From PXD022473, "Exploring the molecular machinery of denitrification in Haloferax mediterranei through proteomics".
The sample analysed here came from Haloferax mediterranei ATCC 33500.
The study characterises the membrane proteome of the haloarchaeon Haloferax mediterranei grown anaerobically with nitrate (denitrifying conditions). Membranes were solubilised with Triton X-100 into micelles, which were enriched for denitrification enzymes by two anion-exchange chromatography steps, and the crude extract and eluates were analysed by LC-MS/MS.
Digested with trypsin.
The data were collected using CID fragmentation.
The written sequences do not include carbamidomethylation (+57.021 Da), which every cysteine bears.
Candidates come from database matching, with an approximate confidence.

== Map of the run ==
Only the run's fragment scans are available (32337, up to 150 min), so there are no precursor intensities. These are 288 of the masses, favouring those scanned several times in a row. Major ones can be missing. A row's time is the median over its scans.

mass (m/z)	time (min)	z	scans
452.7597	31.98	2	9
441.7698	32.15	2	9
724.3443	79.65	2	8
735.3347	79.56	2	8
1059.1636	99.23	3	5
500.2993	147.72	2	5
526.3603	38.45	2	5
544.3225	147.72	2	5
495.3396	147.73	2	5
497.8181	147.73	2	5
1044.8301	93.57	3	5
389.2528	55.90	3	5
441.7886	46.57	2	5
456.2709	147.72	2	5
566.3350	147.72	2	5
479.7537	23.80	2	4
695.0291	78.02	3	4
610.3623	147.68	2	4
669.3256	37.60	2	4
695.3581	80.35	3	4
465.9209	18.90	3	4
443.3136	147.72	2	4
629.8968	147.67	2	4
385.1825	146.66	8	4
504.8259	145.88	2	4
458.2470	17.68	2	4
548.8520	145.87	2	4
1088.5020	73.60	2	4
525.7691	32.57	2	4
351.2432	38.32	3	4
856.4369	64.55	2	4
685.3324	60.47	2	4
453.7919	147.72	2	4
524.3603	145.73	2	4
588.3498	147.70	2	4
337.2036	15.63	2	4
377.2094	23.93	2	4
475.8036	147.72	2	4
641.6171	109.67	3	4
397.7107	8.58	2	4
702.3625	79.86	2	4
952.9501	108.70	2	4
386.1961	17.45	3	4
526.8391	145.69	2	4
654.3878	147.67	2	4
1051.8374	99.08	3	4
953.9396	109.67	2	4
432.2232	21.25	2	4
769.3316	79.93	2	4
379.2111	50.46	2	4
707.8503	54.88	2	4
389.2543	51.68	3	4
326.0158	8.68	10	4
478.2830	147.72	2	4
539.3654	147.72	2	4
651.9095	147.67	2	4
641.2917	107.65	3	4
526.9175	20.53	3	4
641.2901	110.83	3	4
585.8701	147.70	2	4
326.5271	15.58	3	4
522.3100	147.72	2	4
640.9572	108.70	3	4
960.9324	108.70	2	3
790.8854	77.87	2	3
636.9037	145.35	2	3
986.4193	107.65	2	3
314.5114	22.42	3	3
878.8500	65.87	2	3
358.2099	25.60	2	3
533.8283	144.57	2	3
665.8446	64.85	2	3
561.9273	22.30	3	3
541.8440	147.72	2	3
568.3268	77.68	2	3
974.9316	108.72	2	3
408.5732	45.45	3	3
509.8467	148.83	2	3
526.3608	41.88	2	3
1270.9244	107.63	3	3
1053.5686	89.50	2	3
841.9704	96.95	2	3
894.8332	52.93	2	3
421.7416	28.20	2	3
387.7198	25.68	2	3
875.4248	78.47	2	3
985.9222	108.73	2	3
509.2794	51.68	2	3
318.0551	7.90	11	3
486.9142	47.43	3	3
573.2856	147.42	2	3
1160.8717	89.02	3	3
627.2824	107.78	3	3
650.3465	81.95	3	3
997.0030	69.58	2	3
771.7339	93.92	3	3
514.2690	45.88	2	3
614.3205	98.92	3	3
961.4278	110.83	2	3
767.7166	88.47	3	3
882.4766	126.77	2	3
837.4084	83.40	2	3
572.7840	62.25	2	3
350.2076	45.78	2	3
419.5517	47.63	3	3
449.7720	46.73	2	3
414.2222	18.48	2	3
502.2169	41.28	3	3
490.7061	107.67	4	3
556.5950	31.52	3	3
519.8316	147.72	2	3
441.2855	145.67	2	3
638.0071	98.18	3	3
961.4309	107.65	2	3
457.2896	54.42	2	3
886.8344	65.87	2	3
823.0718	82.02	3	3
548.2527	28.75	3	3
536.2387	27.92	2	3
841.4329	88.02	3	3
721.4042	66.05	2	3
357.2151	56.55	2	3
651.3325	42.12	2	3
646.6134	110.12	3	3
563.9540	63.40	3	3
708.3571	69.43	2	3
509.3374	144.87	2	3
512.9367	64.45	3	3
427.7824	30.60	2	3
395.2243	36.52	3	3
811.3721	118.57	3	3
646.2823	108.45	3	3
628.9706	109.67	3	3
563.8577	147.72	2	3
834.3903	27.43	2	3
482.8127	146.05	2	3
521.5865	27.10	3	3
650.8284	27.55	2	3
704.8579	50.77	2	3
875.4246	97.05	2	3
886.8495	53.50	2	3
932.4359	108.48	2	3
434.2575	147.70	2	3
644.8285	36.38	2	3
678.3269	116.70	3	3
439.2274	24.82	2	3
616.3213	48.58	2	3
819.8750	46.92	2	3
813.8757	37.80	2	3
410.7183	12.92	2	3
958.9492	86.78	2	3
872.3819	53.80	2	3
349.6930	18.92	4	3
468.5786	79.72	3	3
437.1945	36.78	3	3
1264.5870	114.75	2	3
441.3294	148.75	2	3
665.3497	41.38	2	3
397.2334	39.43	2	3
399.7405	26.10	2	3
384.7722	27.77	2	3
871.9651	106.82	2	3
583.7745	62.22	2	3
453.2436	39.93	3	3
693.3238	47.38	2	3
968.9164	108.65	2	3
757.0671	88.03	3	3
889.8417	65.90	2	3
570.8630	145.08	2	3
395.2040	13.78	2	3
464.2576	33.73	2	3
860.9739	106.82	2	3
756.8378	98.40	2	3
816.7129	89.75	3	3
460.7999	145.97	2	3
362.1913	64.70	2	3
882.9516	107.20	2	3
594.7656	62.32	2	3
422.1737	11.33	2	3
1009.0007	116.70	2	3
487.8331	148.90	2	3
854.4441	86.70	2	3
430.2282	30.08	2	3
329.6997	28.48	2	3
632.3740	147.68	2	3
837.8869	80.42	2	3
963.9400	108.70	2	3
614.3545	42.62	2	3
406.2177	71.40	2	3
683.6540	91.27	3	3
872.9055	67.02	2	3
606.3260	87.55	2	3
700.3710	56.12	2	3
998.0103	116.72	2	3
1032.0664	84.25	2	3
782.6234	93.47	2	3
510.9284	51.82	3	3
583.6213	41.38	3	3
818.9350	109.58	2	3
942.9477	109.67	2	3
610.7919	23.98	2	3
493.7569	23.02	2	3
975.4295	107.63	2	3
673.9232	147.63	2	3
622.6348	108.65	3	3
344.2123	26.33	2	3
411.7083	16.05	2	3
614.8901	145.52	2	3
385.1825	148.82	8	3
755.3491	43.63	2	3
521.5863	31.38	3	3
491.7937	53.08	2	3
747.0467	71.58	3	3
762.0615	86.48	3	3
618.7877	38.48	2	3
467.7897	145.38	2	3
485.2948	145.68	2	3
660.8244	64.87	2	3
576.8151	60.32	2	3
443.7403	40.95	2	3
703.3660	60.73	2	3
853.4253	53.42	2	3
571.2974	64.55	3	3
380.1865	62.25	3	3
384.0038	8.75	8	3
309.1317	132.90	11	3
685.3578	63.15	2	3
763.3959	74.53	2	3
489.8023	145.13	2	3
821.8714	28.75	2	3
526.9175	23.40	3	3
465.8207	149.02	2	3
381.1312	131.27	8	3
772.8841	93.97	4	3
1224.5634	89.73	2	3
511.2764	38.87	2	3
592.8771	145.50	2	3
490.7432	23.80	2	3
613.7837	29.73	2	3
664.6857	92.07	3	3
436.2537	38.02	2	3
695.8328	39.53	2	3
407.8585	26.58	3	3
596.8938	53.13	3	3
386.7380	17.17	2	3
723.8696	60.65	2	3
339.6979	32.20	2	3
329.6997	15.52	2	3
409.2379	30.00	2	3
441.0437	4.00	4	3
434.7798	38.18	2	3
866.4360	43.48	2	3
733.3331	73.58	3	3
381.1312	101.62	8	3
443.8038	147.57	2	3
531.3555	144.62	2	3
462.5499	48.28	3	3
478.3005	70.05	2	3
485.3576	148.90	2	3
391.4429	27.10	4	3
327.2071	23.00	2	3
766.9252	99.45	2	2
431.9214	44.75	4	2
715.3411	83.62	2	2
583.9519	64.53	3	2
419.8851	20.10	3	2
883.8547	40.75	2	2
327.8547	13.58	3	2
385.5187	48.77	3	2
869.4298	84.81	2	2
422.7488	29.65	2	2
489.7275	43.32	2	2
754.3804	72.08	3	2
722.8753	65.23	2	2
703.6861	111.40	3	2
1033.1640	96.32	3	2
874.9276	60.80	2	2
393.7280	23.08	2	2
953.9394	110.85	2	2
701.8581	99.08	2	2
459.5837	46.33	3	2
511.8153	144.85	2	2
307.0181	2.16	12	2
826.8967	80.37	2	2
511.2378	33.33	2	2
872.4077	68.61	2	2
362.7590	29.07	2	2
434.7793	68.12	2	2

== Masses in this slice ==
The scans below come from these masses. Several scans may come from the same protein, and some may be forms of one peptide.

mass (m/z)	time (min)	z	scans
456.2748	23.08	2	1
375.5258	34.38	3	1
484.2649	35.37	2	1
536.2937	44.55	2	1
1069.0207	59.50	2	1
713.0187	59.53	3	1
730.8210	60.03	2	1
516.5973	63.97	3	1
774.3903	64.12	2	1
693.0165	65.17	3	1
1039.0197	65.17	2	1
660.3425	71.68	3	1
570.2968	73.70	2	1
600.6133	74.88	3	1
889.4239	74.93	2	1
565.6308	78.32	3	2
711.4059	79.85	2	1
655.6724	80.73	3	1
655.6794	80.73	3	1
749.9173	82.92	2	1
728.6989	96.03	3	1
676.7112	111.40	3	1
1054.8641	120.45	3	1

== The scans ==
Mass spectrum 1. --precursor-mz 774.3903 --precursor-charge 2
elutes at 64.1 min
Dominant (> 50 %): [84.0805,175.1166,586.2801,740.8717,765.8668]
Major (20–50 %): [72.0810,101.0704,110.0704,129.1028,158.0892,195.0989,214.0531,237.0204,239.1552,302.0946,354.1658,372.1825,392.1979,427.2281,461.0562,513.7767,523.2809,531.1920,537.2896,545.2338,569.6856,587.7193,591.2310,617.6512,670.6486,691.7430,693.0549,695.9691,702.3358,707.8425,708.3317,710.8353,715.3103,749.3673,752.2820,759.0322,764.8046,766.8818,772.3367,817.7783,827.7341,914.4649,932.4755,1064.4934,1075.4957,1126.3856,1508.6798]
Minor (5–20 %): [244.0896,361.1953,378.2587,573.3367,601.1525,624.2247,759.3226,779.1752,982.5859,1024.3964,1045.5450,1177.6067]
Fragment assignments:
175.1166	y1
932.4755	y8
1045.5450	y9
523.2809	y9++
372.1825	b3
158.0892	y1-NH3
914.4649	y8-H2O
765.8668	p-NH3++
84.0805	imm K-NH3
101.0704	imm Q
Candidate sequences: {"KQDMLDEEIASIR": "90%"}

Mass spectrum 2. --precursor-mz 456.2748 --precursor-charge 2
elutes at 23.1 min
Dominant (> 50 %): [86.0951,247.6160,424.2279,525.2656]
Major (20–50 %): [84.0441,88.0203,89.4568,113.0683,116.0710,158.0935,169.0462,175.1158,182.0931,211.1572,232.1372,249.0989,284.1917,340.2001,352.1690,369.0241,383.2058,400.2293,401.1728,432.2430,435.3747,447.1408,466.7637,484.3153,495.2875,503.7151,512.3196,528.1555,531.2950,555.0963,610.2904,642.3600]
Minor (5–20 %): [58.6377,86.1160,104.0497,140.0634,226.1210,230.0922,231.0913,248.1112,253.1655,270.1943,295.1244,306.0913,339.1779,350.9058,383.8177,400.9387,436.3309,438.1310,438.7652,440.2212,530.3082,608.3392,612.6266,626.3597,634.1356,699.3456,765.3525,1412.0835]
Fragment assignments:
175.1158	y1
400.2293	y3
642.3600	y5
270.1943	b2
512.3196	b4
158.0935	y1-NH3
383.2058	y3-NH3
253.1655	b2-NH3
495.2875	b4-NH3
84.0441	imm E-H2O
86.0951	imm L/I
Candidate sequences: {"IRLEPQR": "45%"}

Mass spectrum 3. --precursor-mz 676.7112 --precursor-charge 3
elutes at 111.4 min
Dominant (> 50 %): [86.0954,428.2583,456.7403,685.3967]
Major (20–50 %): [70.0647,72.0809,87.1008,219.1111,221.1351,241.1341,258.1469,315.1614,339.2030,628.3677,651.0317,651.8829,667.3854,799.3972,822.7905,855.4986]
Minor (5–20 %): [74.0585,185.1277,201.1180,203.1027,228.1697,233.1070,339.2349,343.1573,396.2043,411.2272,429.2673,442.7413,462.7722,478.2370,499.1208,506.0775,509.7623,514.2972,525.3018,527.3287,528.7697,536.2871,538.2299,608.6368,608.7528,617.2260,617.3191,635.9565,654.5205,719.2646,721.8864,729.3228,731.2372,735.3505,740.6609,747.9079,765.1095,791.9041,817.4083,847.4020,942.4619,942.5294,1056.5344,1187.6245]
Fragment assignments: none made
Candidate sequences: unknown

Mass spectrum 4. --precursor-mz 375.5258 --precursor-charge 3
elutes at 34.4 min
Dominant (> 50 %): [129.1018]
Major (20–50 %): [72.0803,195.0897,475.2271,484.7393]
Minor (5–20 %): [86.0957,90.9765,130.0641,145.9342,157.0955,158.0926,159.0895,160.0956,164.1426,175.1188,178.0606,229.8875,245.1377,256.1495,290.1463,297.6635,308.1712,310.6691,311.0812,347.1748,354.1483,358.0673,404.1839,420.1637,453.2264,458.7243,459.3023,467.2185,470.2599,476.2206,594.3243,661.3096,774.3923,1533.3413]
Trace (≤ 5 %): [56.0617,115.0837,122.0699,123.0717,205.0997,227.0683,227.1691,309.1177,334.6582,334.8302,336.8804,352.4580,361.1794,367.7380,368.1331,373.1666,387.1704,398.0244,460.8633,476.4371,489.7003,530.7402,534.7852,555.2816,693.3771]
Fragment assignments:
175.1188	y1
290.1463	y2
404.1839	y3
475.2271	y4
661.3096	y5
774.3923	y6
484.7393	y8++
157.0955	b2
158.0926	y1-NH3
476.2206	y8-NH3++
467.2185	b9-NH3++
129.1018	a2
195.0897	internal GH
308.1712	internal GHL
72.0803	imm V
86.0957	imm L/I
159.0895	imm W
Candidate sequences: {"GVGHLWANDR": "99%"}

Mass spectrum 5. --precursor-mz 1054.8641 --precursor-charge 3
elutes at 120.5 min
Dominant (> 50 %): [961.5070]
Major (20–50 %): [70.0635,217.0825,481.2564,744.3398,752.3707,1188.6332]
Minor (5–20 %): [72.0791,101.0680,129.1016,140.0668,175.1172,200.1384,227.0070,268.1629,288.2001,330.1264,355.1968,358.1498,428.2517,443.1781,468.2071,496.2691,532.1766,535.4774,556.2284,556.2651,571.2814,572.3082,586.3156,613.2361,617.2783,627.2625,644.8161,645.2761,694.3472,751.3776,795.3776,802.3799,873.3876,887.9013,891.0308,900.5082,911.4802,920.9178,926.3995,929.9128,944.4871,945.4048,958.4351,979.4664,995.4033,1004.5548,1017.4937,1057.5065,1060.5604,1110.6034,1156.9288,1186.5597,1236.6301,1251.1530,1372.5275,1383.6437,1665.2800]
Fragment assignments:
175.1172	y1
288.2001	y2
694.3472	y6
751.3776	y7
961.5070	y9
481.2564	y9++
1060.5604	y10
1188.6332	y11
217.0825	b2
645.2761	b6
744.3398	b7
873.3876	b8
1057.5065	b10
1186.5597	b11
944.4871	y9-NH3
586.3156	y11-NH3++
1251.1530	y24-NH3++
556.2284	b5-H2O
627.2625	b6-H2O
926.3995	b9-H2O
617.2783	a6
268.1629	internal PLG
428.2517	internal TVQV
70.0635	imm P
72.0791	imm V
Candidate sequences: {"SEIDEAVEAIETLETGSTVQVPLGGDAYLR": "90%"}

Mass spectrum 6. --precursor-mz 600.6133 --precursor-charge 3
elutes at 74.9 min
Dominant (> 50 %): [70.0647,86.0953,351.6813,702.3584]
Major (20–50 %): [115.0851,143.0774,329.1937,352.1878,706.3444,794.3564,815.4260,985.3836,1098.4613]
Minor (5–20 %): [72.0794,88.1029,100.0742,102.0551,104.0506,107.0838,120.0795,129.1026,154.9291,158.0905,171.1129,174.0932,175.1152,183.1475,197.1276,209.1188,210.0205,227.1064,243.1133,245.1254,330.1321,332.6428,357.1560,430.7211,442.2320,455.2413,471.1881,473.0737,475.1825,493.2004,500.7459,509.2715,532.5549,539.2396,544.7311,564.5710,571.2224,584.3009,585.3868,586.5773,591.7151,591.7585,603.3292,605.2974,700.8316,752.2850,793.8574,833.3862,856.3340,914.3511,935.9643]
Fragment assignments:
329.1937	y3
605.2974	y5
702.3584	y6
351.6813	y6++
815.4260	y7
700.8316	y12++
793.8574	y14++
856.3340	b9
985.3836	b10
1098.4613	b11
158.0905	y1-NH3
115.0851	a2
245.1254	internal PF
70.0647	imm P
72.0794	imm V
86.0953	imm L/I
102.0551	imm E
120.0795	imm F
794.3564	y14++ isotope
Candidate sequences: {"AAADAGYDVEIPFEPGR with a sodium ion in place of a proton (+21.982 Da) (unlocalised)": "40%"}

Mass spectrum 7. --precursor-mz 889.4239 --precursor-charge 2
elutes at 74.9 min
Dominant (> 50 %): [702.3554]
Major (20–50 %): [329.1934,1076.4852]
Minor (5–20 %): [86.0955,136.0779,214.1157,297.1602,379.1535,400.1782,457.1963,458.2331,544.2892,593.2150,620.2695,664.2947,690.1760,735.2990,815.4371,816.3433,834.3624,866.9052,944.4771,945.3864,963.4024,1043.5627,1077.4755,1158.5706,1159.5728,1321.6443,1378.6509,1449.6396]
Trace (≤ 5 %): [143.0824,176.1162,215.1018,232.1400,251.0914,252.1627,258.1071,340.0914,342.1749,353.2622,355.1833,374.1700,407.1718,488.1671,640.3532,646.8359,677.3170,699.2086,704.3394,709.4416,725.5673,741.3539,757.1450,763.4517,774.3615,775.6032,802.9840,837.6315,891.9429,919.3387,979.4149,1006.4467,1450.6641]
Fragment assignments:
232.1400	y2
329.1934	y3
458.2331	y4
702.3554	y6
815.4371	y7
944.4771	y8
1043.5627	y9
1158.5706	y10
1321.6443	y11
1378.6509	y12
143.0824	b2
214.1157	b3
400.1782	b5
457.1963	b6
620.2695	b7
735.2990	b8
834.3624	b9
963.4024	b10
1076.4852	b11
1449.6396	b14
774.3615	y14-NH3++
816.3433	b9-H2O
945.3864	b10-H2O
215.1018	internal DV
258.1071	internal AAD
374.1700	internal PFE
86.0955	imm L/I
136.0779	imm Y
1159.5728	y10 isotope
Candidate sequences: {"AAADAGYDVEIPFEPGR": "99%"}

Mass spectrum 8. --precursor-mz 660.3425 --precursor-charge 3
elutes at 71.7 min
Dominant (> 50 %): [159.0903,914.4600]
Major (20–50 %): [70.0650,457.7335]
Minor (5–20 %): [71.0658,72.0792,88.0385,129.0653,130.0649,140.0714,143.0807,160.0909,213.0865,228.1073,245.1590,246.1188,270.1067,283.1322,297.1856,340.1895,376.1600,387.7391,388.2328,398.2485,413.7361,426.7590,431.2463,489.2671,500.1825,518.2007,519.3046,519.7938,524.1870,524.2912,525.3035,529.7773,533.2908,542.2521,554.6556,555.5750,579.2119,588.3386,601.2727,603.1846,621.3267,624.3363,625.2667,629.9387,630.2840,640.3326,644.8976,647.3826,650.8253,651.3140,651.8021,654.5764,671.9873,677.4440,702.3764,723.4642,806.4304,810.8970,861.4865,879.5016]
Fragment assignments:
489.2671	y4
588.3386	y5
702.3764	y6
914.4600	y8
457.7335	y8++
398.2485	b3
879.5016	b8
533.2908	b9++
542.2521	y9-NH3++
387.7391	b7-H2O++
388.2328	b7-NH3++
861.4865	b8-H2O
431.2463	b8-H2O++
524.2912	b9-H2O++
213.0865	internal PD
70.0650	imm P
72.0792	imm V
88.0385	imm D
159.0903	imm W
Candidate sequences: {"QRLPPISSWPDNVNLDK": "90%"}

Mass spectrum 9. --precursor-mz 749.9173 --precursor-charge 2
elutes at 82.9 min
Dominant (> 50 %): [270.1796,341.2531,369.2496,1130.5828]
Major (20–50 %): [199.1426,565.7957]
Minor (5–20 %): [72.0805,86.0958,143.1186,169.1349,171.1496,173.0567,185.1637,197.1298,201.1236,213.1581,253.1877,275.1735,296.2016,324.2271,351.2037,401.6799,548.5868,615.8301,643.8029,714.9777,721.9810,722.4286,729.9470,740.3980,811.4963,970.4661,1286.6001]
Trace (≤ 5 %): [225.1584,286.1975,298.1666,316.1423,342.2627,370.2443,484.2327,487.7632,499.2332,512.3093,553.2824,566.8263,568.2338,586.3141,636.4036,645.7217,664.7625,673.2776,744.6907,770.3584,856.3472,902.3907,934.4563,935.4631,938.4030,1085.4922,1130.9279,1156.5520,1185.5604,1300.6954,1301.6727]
Fragment assignments:
934.4563	y8
1130.5828	y10
565.7957	y10++
1300.6954	y12
199.1426	b2
270.1796	b3
369.2496	b4
636.4036	b7
171.1496	a2
341.2531	a4
169.1349	internal VP-CO
197.1298	internal VP
72.0805	imm V
86.0958	imm L/I
935.4631	y8 isotope
Candidate sequences: {"VVAVPVADPLTFDR": "90%"}

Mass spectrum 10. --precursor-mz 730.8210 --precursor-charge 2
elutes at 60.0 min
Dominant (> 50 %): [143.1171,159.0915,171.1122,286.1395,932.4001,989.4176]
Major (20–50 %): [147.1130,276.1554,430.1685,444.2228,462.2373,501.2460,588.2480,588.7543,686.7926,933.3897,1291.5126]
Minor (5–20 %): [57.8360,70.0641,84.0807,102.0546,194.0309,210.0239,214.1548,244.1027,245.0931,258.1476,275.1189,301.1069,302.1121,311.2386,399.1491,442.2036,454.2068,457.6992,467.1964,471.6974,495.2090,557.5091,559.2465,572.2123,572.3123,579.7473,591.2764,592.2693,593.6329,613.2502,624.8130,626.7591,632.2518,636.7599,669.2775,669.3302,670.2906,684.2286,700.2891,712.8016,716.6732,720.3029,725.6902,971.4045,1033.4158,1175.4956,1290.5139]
Fragment assignments:
147.1130	y1
276.1554	y2
462.2373	y3
591.2764	y4
932.4001	y7
989.4176	y8
495.2090	y8++
1175.4956	y9
588.2480	y9++
1290.5139	y10
171.1122	b2
286.1395	b3
444.2228	y3-H2O
457.6992	y7-H2O++
971.4045	y8-H2O
579.7473	y9-NH3++
636.7599	y10-H2O++
686.7926	y11-NH3++
454.2068	b4-H2O
143.1171	a2
258.1476	a3
302.1121	internal DW
399.1491	internal GPED
70.0641	imm P
84.0807	imm K-NH3
102.0546	imm E
159.0915	imm W
588.7543	y9++ isotope
1291.5126	y10 isotope
Candidate sequences: {"AVDWGPEDEWEK": "99%"}

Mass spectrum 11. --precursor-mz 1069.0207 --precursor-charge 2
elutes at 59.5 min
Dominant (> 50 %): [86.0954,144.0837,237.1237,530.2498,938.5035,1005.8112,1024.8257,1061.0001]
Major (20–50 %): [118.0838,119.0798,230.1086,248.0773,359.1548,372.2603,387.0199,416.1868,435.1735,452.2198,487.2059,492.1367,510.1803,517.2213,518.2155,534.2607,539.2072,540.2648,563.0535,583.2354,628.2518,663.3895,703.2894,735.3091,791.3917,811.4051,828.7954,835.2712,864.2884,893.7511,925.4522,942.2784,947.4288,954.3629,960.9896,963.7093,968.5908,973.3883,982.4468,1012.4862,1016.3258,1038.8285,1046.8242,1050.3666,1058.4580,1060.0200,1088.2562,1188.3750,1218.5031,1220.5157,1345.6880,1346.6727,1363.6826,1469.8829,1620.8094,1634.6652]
Fragment assignments:
372.2603	y3
1363.6826	y12
1620.8094	y14
925.4522	y16++
960.9896	y17++
517.2213	b5
1218.5031	b11
947.4288	b17++
1345.6880	y12-H2O
1346.6727	y12-NH3
628.2518	b6-H2O
973.3883	b9-NH3
1634.6652	b15-H2O
1060.0200	p-H2O++
359.1548	internal TQE
86.0954	imm L/I
Candidate sequences: {"TDATQEQTDVESFEALKPK": "90%"}

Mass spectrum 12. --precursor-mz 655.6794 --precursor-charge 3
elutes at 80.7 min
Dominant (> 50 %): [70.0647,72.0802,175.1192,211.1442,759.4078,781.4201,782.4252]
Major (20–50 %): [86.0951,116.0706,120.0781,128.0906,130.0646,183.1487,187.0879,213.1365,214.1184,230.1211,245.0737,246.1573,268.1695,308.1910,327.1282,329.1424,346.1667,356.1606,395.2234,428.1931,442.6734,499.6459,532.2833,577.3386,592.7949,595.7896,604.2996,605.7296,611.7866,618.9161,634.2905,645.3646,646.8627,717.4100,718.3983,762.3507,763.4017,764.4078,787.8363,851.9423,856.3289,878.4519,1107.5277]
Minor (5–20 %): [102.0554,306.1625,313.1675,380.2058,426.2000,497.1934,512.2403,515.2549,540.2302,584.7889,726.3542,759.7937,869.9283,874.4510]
Fragment assignments:
175.1192	y1
246.1573	y2
532.2833	y4
645.3646	y5
759.4078	y6
380.2058	y6++
592.7949	y10++
211.1442	b2
308.1910	b3
781.4201	b7
1107.5277	b10
515.2549	y4-NH3
577.3386	b6-H2O
763.4017	b7-H2O
851.9423	b15-NH3++
183.1487	a2
214.1184	internal NV
327.1282	internal PDN
329.1424	internal DNV
70.0647	imm P
72.0802	imm V
86.0951	imm L/I
782.4252	b7 isotope
Candidate sequences: {"LPPISSWPDNVNLDK[+43.0058]AR": "90%"}

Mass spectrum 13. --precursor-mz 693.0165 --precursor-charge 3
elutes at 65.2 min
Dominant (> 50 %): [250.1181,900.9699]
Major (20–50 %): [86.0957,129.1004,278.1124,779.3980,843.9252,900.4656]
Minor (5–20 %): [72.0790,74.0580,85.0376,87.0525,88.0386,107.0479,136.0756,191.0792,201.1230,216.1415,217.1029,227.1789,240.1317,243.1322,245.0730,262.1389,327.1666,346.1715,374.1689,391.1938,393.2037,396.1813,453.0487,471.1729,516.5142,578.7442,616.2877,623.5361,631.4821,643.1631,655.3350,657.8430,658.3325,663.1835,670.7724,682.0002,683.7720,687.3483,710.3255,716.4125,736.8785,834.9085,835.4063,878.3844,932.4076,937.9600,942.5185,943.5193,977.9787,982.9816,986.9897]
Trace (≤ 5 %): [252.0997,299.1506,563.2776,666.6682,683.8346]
Fragment assignments:
262.1389	y2
716.4125	y6
942.5185	y8
657.8430	y11++
779.3980	y14++
843.9252	y15++
900.4656	y16++
278.1124	b2
391.1938	b3
878.3844	b8
129.1004	y1-H2O
834.9085	y15-H2O++
835.4063	y15-NH3++
374.1689	b3-NH3
250.1181	a2
687.3483	p-NH3+++
243.1322	internal IE
72.0790	imm V
86.0957	imm L/I
88.0386	imm D
136.0756	imm Y
900.9699	y16++ isotope
Candidate sequences: {"NYIESGVDEKPEELLVDK": "90%"}

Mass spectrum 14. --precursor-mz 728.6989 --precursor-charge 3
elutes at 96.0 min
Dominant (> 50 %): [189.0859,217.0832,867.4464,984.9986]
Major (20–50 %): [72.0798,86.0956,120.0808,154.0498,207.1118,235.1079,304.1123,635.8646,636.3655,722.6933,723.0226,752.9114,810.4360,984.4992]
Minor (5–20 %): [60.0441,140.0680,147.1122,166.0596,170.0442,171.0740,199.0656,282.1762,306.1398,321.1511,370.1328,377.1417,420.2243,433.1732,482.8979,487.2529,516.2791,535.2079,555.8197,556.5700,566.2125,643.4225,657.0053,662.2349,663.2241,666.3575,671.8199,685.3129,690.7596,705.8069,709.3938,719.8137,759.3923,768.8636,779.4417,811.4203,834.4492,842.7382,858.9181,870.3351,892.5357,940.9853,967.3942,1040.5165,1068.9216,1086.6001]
Fragment assignments:
666.3575	y6
779.4417	y7
892.5357	y8
1086.6001	y10
635.8646	y12++
709.3938	y13++
752.9114	y14++
810.4360	y15++
867.4464	y16++
940.9853	y17++
984.4992	y18++
217.0832	b2
304.1123	b3
321.1511	y2-NH3
420.2243	y3-NH3
1040.5165	y19-NH3++
433.1732	b4-H2O
662.2349	b6-H2O
663.2241	b6-NH3
967.3942	b9-H2O
60.0441	a1
189.0859	a2
722.6933	p-H2O+++
723.0226	p-NH3+++
207.1118	internal SF-CO
235.1079	internal SF
377.1417	internal FND
72.0798	imm V
86.0956	imm L/I
120.0808	imm F
636.3655	y12++ isotope
984.9986	y18++ isotope
Candidate sequences: {"SESFNDSFALGHLLGATVYR": "99%"}

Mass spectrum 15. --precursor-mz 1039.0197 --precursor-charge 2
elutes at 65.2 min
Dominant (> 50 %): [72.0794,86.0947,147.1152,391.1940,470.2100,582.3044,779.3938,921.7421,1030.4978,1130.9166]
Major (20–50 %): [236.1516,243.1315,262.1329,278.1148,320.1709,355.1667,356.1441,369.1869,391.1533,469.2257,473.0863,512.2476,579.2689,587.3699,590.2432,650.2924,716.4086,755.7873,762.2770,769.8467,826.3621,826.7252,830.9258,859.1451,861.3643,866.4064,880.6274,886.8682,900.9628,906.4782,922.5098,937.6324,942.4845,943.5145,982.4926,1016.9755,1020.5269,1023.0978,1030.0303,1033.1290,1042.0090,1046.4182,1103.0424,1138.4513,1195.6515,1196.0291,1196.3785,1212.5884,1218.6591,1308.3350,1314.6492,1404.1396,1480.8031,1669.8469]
Same neutral mass as scan 13, in a different charge state and at about the same time. Recurring here: scan 13's b2, b3, y2, y6 and y14++.
Fragment assignments:
147.1152	y1
262.1329	y2
587.3699	y5
716.4086	y6
1314.6492	y11
779.3938	y14++
278.1148	b2
391.1940	b3
590.2432	b5-NH3
861.3643	b8-NH3
1030.4978	p-NH3++
356.1441	internal PEE
469.2257	internal PEEL
582.3044	internal PEELL
72.0794	imm V
86.0947	imm L/I
Candidate sequences: {"NYIESGVDEKPEELLVDK": "90%"}

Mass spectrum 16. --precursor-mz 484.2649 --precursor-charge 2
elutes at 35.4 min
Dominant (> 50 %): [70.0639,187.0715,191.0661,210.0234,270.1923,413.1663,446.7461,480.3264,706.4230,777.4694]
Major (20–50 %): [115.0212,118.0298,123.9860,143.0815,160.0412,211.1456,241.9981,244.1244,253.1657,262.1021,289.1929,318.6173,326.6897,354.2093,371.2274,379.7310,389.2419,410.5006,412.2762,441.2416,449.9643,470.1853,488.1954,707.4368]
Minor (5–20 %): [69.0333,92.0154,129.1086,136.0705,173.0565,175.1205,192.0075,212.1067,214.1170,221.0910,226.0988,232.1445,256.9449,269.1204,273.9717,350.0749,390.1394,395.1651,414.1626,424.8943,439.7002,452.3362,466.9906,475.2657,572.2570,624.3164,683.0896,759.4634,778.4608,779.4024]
Fragment assignments:
191.0661	y2
262.1021	y3
488.1954	y5
270.1923	b2
480.3264	b4
289.1929	b5++
706.4230	b6
777.4694	b7
446.7461	b8++
173.0565	y2-H2O
470.1853	y5-H2O
253.1657	b2-NH3
452.3362	a4
475.2657	p-H2O++
413.1663	internal PEAD
70.0639	imm P
Candidate sequences: {"LRPLPEADG": "99%"}

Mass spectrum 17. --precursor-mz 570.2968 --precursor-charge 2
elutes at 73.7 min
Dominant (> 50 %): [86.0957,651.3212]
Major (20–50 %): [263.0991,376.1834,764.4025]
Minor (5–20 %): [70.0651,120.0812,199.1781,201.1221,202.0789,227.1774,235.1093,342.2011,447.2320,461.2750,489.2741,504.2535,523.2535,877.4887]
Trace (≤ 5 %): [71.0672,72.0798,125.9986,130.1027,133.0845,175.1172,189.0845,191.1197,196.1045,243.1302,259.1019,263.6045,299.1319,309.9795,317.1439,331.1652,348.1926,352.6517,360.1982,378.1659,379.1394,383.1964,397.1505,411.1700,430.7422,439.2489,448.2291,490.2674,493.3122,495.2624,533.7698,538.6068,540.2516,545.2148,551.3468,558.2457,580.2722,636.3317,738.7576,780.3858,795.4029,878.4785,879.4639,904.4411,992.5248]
Fragment assignments:
175.1172	y1
360.1982	y3
447.2320	y4
504.2535	y5
651.3212	y6
764.4025	y7
877.4887	y8
439.2489	y8++
992.5248	y9
263.0991	b2
376.1834	b3
489.2741	b4
636.3317	b5
780.3858	b7
430.7422	y8-NH3++
235.1093	a2
348.1926	a3
461.2750	a4
199.1781	internal LI-CO
227.1774	internal LI
259.1019	internal GSN
342.2011	internal DLI
86.0957	imm L/I
120.0812	imm F
Candidate sequences: {"FDLIFGSNAR": "99%"}

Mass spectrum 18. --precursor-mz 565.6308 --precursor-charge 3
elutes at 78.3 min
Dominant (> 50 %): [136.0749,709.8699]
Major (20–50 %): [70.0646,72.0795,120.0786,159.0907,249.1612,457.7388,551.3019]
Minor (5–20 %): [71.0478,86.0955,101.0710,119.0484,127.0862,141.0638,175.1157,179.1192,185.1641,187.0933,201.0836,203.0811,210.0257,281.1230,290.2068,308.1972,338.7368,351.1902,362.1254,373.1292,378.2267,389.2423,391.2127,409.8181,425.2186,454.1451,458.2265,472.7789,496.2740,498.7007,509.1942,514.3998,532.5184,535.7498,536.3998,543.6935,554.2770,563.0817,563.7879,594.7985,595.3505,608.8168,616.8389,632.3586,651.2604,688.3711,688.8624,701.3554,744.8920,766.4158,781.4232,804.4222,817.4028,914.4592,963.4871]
Fragment assignments:
817.4028	y7
914.4592	y8
457.7388	y8++
308.1972	b3
595.3505	b6
781.4232	b7
70.0646	imm P
72.0795	imm V
86.0955	imm L/I
159.0907	imm W
Candidate sequences: {"LPPISSWPDNVNLDK": "90%"}

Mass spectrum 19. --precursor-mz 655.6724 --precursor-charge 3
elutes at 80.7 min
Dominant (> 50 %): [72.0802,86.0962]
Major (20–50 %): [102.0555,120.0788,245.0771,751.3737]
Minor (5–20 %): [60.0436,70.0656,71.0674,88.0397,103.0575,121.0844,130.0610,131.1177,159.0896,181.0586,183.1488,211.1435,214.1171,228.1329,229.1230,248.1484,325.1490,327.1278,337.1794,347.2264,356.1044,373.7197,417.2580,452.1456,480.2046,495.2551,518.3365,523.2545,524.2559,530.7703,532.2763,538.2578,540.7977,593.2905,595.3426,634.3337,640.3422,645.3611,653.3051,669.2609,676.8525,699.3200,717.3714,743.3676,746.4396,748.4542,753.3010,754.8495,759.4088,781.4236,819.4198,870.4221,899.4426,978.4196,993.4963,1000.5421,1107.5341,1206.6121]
The same precursor as scan 12 and at about the same time. Shared peaks include that scan's b2, b7, b10, y4, y5 and y6.
Fragment assignments:
417.2580	y3
532.2763	y4
645.3611	y5
759.4088	y6
211.1435	b2
595.3426	b6
781.4236	b7
993.4963	b9
1107.5341	b10
1206.6121	b11
183.1488	a2
214.1171	internal NV
228.1329	internal NL
327.1278	internal PDN
60.0436	imm S
70.0656	imm P
72.0802	imm V
86.0962	imm L/I
88.0397	imm D
159.0896	imm W
Candidate sequences: {"LPPISSWPDNVNLDK[+43.0058]AR": "90%"}

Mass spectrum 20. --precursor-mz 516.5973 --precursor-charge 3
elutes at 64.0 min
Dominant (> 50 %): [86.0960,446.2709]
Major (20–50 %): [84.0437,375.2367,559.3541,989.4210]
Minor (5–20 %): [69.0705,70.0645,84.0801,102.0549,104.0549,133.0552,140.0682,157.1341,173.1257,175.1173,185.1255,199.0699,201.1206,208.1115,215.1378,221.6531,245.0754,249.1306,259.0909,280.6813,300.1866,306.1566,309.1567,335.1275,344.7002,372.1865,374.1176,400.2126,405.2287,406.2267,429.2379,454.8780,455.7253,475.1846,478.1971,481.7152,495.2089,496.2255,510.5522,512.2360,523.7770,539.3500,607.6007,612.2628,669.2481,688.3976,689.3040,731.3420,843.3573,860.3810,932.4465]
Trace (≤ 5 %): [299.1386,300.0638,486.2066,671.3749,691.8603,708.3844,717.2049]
Fragment assignments:
175.1173	y1
375.2367	y3
446.2709	y4
559.3541	y5
688.3976	y6
344.7002	y6++
372.1865	b3
731.3420	b6
860.3810	b7
989.4210	b8
495.2089	b8++
429.2379	y4-NH3
671.3749	y6-NH3
400.2126	y7-H2O++
486.2066	b4-NH3
843.3573	b7-NH3
201.1206	internal SI
245.0754	internal DE
259.0909	internal EE
374.1176	internal DEE
475.1846	internal DMLD
84.0437	imm E-H2O
84.0801	imm K-NH3
86.0960	imm L/I
102.0549	imm E
104.0549	imm M
Candidate sequences: {"KQDMLDEEIASIR": "99%"}

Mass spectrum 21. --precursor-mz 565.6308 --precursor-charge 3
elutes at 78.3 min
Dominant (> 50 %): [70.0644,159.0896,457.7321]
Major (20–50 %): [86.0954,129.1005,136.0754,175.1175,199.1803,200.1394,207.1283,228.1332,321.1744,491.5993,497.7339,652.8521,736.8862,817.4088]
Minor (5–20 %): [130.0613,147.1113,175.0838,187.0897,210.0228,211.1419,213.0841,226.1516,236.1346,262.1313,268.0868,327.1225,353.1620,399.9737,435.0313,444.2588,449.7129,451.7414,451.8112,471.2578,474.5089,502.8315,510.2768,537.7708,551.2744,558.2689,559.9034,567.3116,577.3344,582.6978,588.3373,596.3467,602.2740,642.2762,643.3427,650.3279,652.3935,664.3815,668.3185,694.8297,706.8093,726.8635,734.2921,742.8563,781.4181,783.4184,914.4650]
The same precursor as scan 18 and at about the same time. The peaks in common include that scan's b7, y7, y8 and y8++.
Fragment assignments:
147.1113	y1
588.3373	y5
817.4088	y7
914.4650	y8
457.7321	y8++
211.1419	b2
781.4181	b7
129.1005	y1-H2O
471.2578	y4-H2O
236.1346	y4-H2O++
577.3344	b6-H2O
70.0644	imm P
86.0954	imm L/I
159.0896	imm W
Candidate sequences: {"LPPISSWPDNVNLDK": "90%"}

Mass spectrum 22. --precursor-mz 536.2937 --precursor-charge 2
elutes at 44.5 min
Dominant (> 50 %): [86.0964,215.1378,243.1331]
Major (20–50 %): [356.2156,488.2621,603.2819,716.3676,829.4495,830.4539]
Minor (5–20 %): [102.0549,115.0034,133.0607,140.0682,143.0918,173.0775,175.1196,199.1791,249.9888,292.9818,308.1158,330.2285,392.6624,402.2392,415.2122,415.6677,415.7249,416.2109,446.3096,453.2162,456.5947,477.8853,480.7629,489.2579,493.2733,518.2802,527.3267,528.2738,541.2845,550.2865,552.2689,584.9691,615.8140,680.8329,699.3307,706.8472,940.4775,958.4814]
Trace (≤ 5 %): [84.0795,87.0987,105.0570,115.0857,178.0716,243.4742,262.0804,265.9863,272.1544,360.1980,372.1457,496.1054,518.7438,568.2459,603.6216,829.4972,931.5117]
Fragment assignments:
175.1196	y1
360.1980	y3
488.2621	y4
603.2819	y5
716.3676	y6
829.4495	y7
958.4814	y8
243.1331	b2
356.2156	b3
699.3307	y6-NH3
940.4775	y8-H2O
215.1378	a2
86.0964	imm L/I
102.0549	imm E
87.0987	imm L/I isotope
Candidate sequences: {"LEILDQNAR": "99%"}

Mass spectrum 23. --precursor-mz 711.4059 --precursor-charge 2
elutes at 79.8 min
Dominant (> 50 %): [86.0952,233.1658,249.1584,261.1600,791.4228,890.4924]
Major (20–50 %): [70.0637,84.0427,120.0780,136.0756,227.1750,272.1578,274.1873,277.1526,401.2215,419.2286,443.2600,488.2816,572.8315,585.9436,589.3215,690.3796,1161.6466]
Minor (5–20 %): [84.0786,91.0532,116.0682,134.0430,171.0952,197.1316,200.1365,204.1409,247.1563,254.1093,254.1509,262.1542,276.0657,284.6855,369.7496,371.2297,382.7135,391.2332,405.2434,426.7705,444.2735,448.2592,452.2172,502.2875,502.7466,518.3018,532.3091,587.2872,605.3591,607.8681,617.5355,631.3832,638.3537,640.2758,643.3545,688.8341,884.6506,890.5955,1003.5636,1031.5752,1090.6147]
Fragment assignments:
274.1873	y2
488.2816	y4
589.3215	y5
690.3796	y6
791.4228	y7
890.4924	y8
1003.5636	y9
502.2875	y9++
1090.6147	y10
1161.6466	y11
261.1600	b2
419.2286	b4
532.3091	b5
631.3832	b6
401.2215	b4-H2O
233.1658	a2
391.2332	a4
254.1509	internal LAS-H2O
272.1578	internal LAS
371.2297	internal ASLV
86.0952	imm L/I
120.0780	imm F
Candidate sequences: {"FLASLVTTTVDVR": "99%"}

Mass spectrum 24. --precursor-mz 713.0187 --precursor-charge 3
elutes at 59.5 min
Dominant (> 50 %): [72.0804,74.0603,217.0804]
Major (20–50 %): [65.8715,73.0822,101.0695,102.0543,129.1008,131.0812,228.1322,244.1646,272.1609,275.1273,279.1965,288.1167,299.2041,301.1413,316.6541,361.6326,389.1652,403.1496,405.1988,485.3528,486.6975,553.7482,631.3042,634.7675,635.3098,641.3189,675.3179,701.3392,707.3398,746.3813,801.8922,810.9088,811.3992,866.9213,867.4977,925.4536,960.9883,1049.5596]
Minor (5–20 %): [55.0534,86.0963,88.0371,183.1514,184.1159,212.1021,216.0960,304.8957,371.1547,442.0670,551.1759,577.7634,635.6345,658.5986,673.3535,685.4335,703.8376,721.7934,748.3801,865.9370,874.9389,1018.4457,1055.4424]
Fragment assignments:
74.0603	y1++
244.1646	y2
485.3528	y4
685.4335	y6
746.3813	y13++
810.9088	y14++
874.9389	y15++
925.4536	y16++
960.9883	y17++
217.0804	b2
288.1167	b3
389.1652	b4
129.1008	y1-H2O
673.3535	y12-H2O++
801.8922	y14-H2O++
865.9370	y15-H2O++
371.1547	b4-H2O
707.3398	p-NH3+++
72.0804	imm V
86.0963	imm L/I
101.0695	imm Q
102.0543	imm E
Candidate sequences: {"TDATQEQTDVESFEALKPK": "99%"}

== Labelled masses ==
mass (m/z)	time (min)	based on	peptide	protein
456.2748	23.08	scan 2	IRLEPQR (only a guess)	perA, if the peptide is right
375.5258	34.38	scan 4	GVGHLWANDR	DUF8097 domain-containing protein (M0J9U5)
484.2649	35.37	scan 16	LRPLPEADG	DUF8097 domain-containing protein (M0J9U5)
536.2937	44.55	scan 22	LEILDQNAR	perA
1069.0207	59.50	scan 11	TDATQEQTDVESFEALKPK	perA
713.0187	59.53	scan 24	TDATQEQTDVESFEALKPK	perA
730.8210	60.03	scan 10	AVDWGPEDEWEK	perA
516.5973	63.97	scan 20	KQDMLDEEIASIR	pfdA
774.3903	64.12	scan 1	KQDMLDEEIASIR	pfdA
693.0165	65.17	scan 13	NYIESGVDEKPEELLVDK	perA
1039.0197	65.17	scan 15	NYIESGVDEKPEELLVDK	perA
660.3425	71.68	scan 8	QRLPPISSWPDNVNLDK	perA
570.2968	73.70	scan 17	FDLIFGSNAR	perA
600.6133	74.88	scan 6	AAADAGYDVEIPFEPGR + a sodium ion in place of a proton (+21.982 Da) (site open) (only a guess)	perA, if the peptide is right
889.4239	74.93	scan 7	AAADAGYDVEIPFEPGR	perA
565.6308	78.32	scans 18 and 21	LPPISSWPDNVNLDK	perA
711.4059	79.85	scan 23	FLASLVTTTVDVR	DUF8097 domain-containing protein (M0J9U5)
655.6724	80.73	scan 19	LPPISSWPDNVNLDK[+43.0058]AR	perA
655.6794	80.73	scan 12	LPPISSWPDNVNLDK[+43.0058]AR	perA
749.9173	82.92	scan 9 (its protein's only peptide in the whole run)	VVAVPVADPLTFDR	htrA2 (rests on one peptide)
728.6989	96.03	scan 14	SESFNDSFALGHLLGATVYR	DUF8097 domain-containing protein (M0J9U5)
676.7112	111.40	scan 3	unknown	-
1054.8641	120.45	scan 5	SEIDEAVEAIETLETGSTVQVPLGGDAYLR	pfdA

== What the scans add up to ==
- Scans 1, 5 and 20: 2 peptides of Prefoldin subunit alpha (pfdA, I3R0W2). These scans cover residues 38-67 and 100-112 of its 157 residues.
- Scans 4, 14, 16 and 23: 4 peptides of DUF8097 domain-containing protein (BM92_00990, M0J9U5). These scans cover residues 54-63, 76-88, 93-112 and 118-126 of its 126 residues.
- Scans 7, 8, 10, 11, 12, 13, 15, 17, 18, 19, 21, 22 and 24: 9 peptides of Catalase-peroxidase (perA, I3R5Q4). These scans cover residues 15-23, 97-115, 166-177, 528-563, 569-586 and 668-677 of its 714 residues. Scans 2 and 6 may belong here too.